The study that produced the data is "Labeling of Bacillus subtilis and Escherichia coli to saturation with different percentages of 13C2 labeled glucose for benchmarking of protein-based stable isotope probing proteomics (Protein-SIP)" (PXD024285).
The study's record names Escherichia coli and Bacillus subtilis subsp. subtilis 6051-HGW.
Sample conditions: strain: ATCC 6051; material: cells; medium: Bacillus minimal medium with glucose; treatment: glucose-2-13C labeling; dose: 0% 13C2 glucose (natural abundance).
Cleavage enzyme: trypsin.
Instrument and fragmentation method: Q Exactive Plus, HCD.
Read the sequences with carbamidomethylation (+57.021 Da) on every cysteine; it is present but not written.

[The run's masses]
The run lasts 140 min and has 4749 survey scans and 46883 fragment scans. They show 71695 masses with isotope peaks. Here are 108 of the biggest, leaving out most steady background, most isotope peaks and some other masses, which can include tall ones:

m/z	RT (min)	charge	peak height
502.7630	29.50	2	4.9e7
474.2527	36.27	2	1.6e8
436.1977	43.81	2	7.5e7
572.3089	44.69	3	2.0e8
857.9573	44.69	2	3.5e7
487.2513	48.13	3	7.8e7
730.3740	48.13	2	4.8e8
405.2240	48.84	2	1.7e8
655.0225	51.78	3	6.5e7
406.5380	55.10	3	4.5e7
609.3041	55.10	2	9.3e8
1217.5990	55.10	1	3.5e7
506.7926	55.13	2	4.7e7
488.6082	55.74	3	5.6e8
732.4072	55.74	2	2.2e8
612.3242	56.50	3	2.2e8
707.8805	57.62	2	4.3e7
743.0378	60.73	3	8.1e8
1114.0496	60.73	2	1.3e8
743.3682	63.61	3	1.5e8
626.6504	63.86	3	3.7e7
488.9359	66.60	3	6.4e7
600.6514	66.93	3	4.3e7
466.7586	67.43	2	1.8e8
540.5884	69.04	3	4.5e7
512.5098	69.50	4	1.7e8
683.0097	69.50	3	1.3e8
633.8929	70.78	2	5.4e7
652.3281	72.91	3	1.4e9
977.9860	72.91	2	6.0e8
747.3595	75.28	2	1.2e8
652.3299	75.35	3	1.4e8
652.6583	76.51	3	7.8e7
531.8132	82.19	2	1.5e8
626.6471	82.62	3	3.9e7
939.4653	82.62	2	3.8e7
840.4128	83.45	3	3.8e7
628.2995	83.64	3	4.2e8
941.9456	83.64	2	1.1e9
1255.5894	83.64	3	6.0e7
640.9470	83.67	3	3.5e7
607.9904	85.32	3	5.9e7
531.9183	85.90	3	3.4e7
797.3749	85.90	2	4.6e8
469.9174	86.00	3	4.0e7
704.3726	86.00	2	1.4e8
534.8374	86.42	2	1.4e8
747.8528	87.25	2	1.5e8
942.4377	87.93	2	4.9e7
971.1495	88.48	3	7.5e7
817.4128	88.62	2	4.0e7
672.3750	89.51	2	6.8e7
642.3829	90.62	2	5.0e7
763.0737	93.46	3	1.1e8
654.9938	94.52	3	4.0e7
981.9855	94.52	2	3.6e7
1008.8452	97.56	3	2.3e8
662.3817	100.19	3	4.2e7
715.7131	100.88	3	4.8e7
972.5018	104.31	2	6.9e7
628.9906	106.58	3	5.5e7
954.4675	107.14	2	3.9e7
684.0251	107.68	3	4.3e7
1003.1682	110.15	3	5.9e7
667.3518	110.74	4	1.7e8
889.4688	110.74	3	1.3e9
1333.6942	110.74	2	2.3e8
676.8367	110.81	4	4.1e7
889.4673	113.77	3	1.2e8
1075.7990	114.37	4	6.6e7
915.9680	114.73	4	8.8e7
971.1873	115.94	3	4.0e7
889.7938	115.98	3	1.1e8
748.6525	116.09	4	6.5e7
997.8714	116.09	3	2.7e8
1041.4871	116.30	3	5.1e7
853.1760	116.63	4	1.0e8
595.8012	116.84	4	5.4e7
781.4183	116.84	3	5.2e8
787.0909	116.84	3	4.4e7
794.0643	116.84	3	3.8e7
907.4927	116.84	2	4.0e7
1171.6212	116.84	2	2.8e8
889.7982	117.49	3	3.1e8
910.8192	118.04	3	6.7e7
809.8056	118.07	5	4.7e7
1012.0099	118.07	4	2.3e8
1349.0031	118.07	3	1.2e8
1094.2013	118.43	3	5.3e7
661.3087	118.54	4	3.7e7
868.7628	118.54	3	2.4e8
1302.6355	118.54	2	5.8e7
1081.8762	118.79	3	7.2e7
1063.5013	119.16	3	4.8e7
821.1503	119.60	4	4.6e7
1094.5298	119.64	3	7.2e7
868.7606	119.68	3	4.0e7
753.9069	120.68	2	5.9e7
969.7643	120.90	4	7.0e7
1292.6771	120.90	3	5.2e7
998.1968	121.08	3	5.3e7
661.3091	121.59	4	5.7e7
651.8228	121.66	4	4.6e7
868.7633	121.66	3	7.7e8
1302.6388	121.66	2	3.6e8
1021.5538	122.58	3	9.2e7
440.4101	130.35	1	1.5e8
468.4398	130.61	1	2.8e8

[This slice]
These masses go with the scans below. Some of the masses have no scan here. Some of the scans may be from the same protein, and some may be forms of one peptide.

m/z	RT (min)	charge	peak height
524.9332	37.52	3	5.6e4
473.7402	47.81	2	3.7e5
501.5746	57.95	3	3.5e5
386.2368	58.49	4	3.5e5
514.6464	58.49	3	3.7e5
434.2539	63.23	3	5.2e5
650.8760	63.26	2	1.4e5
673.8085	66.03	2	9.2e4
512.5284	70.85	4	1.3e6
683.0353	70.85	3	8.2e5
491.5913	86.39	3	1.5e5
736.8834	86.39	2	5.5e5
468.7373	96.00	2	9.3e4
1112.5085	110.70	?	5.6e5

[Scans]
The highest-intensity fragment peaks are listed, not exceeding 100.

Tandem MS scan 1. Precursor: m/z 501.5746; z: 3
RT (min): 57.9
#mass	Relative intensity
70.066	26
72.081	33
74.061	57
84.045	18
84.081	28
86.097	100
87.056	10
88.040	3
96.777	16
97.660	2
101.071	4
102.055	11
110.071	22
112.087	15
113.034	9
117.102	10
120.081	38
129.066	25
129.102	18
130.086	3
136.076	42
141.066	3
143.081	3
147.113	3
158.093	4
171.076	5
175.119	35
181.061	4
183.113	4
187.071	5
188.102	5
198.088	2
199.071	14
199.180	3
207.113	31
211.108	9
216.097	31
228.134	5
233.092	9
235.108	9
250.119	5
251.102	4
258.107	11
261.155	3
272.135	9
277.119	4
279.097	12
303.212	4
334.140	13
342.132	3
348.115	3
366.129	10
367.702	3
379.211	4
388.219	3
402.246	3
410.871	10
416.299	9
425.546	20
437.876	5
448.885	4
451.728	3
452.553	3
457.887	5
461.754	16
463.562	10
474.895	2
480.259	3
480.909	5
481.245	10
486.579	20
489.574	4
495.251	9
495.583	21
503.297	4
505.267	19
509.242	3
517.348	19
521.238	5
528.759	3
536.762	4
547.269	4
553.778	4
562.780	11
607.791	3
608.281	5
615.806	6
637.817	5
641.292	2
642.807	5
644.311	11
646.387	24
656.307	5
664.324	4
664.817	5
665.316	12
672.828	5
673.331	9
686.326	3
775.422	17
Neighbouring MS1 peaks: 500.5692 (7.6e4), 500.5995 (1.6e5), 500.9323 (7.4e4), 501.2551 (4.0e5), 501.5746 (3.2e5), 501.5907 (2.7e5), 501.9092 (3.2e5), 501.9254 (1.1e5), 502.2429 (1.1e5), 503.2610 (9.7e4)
Explained peaks:
175.119	y1 +R
303.212	y2 +K
416.299	y3 +I
517.348	y4 +T
646.387	y5 +E
775.422	y6 +E
388.219	y6²⁺
461.754	y7²⁺ +F
505.267	y8²⁺ +S
562.780	y9²⁺ +D
644.311	y10²⁺ +Y
216.097	b2 +TN
158.093	y1-NH3
379.211	y6-H2O²⁺
553.778	y9-H2O²⁺
198.088	b2-H2O
199.071	b2-NH3
74.061	a1
188.102	a2
207.113	int. SF-CO
235.108	int. SF
251.102	int. YD-CO
277.119	int. FE
279.097	int. YD
348.115	int. YDS-H2O
366.129	int. YDS
84.045	imm. E-H2O
84.081	imm. K-NH3
86.097	imm. L/I
87.056	imm. N
88.040	imm. D
102.055	imm. E
112.087	imm. R-NH3
120.081	imm. F
136.076	imm. Y
Plausible peptides:
- TNYDSFEETIKR [99%]
Protein: Uncharacterized membrane protein YhaH (yhaH, O07516)

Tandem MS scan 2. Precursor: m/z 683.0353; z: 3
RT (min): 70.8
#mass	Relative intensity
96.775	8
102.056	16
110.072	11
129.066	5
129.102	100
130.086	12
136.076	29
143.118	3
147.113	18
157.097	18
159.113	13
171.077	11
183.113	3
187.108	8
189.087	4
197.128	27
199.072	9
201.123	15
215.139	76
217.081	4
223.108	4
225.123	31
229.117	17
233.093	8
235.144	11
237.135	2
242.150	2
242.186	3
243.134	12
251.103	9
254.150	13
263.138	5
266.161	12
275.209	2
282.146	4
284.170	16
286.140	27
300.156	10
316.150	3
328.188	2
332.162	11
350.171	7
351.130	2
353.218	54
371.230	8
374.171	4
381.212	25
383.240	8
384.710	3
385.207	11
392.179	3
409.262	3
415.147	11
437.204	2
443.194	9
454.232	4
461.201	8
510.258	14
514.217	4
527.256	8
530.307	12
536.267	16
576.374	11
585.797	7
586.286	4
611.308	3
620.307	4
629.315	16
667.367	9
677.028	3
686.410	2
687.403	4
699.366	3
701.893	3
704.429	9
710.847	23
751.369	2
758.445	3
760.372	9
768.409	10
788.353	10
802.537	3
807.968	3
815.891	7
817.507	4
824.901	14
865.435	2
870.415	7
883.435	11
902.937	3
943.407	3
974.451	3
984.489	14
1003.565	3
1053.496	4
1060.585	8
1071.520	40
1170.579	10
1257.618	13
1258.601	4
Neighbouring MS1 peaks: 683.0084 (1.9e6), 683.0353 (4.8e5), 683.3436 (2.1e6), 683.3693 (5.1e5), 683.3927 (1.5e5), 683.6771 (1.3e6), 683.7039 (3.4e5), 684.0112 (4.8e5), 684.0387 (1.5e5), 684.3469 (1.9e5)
Explained peaks:
147.113	y1 +K
275.209	y2 +K
576.374	y5 +TSI
704.429	y6 +Q
817.507	y7 +L
409.262	y7²⁺
1003.565	y9 +GE
1060.585	y10 +G
701.893	y13²⁺ +KDV
758.445	y14²⁺ +I
807.968	y15²⁺ +V
217.081	b2 +ES
129.102	y1-H2O
130.086	y1-NH3
686.410	y6-H2O
687.403	y6-NH3
199.072	b2-H2O
415.147	b4-H2O
514.217	b5-H2O
870.415	b8-H2O
102.056	a1
189.087	a2
677.028	precursor-H2O³⁺
Plausible peptides:
- ESTDVIKDVGGELQTSIKK [90%]
Protein: Uncharacterized membrane protein YhaH (yhaH, O07516)
Probable second peptide in the scan: ELGVEVYSVSTDTHFVHK, 3+, precursor 683.01. Ions: b2 243.134, y2 284.170, b3 300.156, y3 383.240, y4 530.307, y5 667.367, y6 768.409, y7 883.435, y8 984.489, y9 1071.520, y10 1170.579, y11 1257.618

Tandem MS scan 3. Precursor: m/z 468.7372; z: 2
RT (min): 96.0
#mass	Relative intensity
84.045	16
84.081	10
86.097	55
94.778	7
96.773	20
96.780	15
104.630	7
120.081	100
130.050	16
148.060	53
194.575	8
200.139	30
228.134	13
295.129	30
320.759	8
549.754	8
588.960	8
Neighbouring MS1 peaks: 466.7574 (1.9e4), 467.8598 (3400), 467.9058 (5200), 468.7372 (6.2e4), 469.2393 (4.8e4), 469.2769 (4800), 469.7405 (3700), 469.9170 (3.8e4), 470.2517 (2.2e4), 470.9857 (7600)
Explained peaks:
148.060	y1 +E
295.129	y2 +F
228.134	b2 +NI
130.050	y1-H2O
200.139	a2
84.045	imm. E-H2O
86.097	imm. L/I
120.081	imm. F
Plausible peptides:
- NIAETLFE [90%]
Protein: Uncharacterized protein YojN (yojN, O31850)

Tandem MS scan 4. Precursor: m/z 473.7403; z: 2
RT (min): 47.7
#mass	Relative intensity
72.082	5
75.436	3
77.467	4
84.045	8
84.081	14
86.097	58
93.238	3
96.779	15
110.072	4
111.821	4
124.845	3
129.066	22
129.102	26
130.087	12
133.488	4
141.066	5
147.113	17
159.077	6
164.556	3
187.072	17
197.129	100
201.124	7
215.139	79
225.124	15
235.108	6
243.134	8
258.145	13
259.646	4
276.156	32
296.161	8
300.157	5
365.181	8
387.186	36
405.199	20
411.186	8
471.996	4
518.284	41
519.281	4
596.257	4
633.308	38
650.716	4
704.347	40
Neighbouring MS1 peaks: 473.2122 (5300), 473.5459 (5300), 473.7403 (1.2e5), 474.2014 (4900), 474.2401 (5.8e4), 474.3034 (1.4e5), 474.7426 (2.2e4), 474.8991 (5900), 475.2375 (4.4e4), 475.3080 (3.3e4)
Explained peaks:
147.113	y1 +K
276.156	y2 +E
405.199	y3 +E
518.284	y4 +I
259.646	y4²⁺
633.308	y5 +D
704.347	y6 +A
243.134	b2 +EI
129.102	y1-H2O
130.087	y1-NH3
258.145	y2-H2O
387.186	y3-H2O
225.124	b2-H2O
296.161	b3-H2O
411.186	b4-H2O
215.139	a2
159.077	int. AD-CO
187.072	int. AD
300.157	int. IAD
84.045	imm. E-H2O
84.081	imm. K-NH3
86.097	imm. L/I
Plausible peptides:
- EIADIEEK [99%]
Protein: Uncharacterized membrane protein YhaH (yhaH, O07516)

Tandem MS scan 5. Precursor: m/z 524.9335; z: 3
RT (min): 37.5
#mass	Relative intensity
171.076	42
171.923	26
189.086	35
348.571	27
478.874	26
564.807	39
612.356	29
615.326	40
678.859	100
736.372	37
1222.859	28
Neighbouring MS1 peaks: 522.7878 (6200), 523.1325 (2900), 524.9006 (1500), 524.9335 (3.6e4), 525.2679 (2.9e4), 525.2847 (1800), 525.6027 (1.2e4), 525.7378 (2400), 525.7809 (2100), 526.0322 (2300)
Explained peaks:
564.807	y10²⁺
678.859	y12²⁺ +DL
736.372	y13²⁺ +D
189.086	a2
Plausible peptides:
- TDDLDADGKRPIEK [60%]
Protein: Putative ABC transporter substrate-binding lipoprotein YhfQ (yhfQ, C0SP94), if the peptide is right

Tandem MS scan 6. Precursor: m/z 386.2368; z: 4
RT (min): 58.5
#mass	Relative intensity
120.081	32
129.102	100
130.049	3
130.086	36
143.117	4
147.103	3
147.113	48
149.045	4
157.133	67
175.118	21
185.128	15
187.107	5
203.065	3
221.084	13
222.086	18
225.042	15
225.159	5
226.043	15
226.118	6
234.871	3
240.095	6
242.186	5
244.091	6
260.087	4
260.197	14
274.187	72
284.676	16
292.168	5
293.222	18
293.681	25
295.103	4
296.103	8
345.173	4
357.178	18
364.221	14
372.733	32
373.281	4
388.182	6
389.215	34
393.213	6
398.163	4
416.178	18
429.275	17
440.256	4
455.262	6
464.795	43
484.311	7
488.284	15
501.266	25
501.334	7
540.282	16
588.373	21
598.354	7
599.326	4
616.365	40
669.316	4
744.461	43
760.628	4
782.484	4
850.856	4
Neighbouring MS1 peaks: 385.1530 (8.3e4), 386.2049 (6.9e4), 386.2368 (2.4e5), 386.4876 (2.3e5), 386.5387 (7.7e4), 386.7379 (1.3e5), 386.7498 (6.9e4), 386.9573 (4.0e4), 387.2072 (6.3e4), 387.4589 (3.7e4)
Explained peaks:
147.113	y1 +K
260.197	y2 +I
373.281	y3 +L
501.334	y4 +Q
616.365	y5 +D
744.461	y6 +K
372.733	y6²⁺
429.275	y7²⁺ +L
464.795	y8²⁺ +A
242.186	b2 +LK
501.266	b5 +SDG
129.102	y1-H2O
130.086	y1-NH3
484.311	y4-NH3
598.354	y5-H2O
364.221	y6-NH3²⁺
225.159	b2-NH3
260.087	int. SDG
357.178	int. DQL
388.182	int. KSDG
Plausible peptides:
- LKSDGLALKDQLIK [99%]
Protein: Uncharacterized membrane protein YhaH (yhaH, O07516)
Probable second peptide in the scan: KYTFEVDVR, 3+, precursor 386.20. Ions: y1 175.118, y2 274.187, b2 292.168, y3 389.215, b3 393.213, y4 488.284, b4 540.282

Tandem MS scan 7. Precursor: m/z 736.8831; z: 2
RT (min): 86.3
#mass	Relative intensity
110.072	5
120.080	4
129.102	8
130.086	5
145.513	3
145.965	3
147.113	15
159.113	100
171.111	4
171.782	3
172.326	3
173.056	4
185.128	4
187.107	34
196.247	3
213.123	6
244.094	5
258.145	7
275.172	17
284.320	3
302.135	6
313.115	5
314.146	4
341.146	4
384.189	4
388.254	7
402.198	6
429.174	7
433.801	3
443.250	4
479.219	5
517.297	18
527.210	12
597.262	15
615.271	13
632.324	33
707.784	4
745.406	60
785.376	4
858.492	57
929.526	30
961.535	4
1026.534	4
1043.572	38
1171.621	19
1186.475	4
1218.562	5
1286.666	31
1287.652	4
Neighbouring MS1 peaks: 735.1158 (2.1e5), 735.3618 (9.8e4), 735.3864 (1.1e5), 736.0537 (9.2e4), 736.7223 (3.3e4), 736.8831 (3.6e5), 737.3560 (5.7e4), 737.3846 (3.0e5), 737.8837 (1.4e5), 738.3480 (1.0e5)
Explained peaks:
147.113	y1 +K
275.172	y2 +Q
388.254	y3 +L
517.297	y4 +E
632.324	y5 +D
745.406	y6 +L
858.492	y7 +I
929.526	y8 +A
1043.572	y9 +N
1171.621	y11 +GA
1286.666	y12 +D
187.107	b2 +SV
302.135	b3 +D
615.271	b7
129.102	y1-H2O
130.086	y1-NH3
258.145	y2-NH3
1026.534	y9-NH3
341.146	b4-H2O
527.210	b6-NH3
597.262	b7-H2O
159.113	a2
173.056	int. DG
185.128	int. AI
244.094	int. DGA
314.146	int. GANA
Plausible peptides:
- SVDGANAILDELQK [99%]
Protein: Putative ABC transporter substrate-binding lipoprotein YhfQ (yhfQ, C0SP94)

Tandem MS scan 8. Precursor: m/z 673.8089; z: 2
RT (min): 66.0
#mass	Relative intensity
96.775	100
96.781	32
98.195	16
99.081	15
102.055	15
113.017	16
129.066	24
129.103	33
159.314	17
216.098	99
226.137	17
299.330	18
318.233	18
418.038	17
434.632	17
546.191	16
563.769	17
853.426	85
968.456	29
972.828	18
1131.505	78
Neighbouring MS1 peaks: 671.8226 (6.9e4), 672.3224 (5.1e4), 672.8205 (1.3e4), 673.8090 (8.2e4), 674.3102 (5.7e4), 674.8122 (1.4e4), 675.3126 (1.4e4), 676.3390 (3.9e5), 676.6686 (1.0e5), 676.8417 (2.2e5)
Explained peaks:
853.426	y7
968.456	y8 +D
1131.505	y9 +Y
216.098	b2 +TN
129.103	y1-H2O
102.055	imm. E
Plausible peptides:
- TNYDSFEETIK [90%]
Protein: Uncharacterized membrane protein YhaH (yhaH, O07516)

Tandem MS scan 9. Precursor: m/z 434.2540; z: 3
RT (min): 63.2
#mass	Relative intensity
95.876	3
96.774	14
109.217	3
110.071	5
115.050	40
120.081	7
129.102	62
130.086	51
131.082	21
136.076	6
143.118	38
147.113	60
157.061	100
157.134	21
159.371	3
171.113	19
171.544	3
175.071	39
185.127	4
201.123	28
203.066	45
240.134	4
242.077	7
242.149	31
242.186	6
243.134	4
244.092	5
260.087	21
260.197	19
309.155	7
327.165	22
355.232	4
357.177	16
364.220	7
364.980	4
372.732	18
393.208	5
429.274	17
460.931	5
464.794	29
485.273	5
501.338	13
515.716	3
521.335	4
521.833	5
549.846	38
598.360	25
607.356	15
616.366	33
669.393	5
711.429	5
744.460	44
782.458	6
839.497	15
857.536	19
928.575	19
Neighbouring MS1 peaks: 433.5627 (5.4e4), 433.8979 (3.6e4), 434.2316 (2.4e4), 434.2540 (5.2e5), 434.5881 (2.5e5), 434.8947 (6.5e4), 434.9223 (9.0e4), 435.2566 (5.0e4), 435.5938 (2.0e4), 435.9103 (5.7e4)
Compared with scan 6, the neutral mass is about 241.18 Da lighter. Recurring here: that scan's y1, y2, y4, y5, y6, y6²⁺, y7²⁺ and y8²⁺. Moved by the same mass: that scan's b5 to 260.087 (b3 here).
Explained peaks:
147.113	y1 +K
260.197	y2 +I
501.338	y4 +QL
616.366	y5 +D
744.460	y6 +K
372.732	y6²⁺
857.536	y7 +L
429.274	y7²⁺
928.575	y8 +A
464.794	y8²⁺
521.335	y9²⁺ +L
549.846	y10²⁺ +G
607.356	y11²⁺ +D
203.066	b2 +SD
260.087	b3 +G
129.102	y1-H2O
130.086	y1-NH3
242.186	y2-H2O
598.360	y5-H2O
364.220	y6-NH3²⁺
242.077	b3-H2O
175.071	a2
143.118	int. GL-CO
157.134	int. LA-CO
171.113	int. GL
185.127	int. LA
242.149	int. QL
244.092	int. DQ
355.232	int. QLI
357.177	int. DQL
485.273	int. LKDQ
521.833	y9²⁺ 13C
Plausible peptides:
- SDGLALKDQLIK [99%]
Protein: Uncharacterized membrane protein YhaH (yhaH, O07516)

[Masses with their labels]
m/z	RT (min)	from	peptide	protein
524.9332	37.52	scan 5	TDDLDADGKRPIEK (uncertain)	yhfQ, if the peptide is right
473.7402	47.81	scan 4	EIADIEEK	yhaH
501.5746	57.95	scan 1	TNYDSFEETIKR	yhaH
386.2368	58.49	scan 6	LKSDGLALKDQLIK	yhaH
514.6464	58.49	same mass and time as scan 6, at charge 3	LKSDGLALKDQLIK	yhaH
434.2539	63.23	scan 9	SDGLALKDQLIK	yhaH
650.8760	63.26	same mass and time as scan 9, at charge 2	SDGLALKDQLIK	yhaH
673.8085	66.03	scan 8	TNYDSFEETIK	yhaH
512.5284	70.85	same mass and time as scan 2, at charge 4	ESTDVIKDVGGELQTSIKK	yhaH
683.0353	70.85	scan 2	ESTDVIKDVGGELQTSIKK	yhaH
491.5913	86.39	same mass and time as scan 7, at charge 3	SVDGANAILDELQK	yhfQ
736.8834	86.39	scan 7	SVDGANAILDELQK	yhfQ
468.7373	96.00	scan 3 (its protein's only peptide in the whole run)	NIAETLFE	yojN (rests on one peptide)
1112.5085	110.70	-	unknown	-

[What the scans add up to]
- Scans 1, 2, 4, 6, 8 and 9: 6 peptides of Uncharacterized membrane protein YhaH (yhaH, O07516). These scans cover residues 39-64, 68-86 and 101-108 of its 118 residues.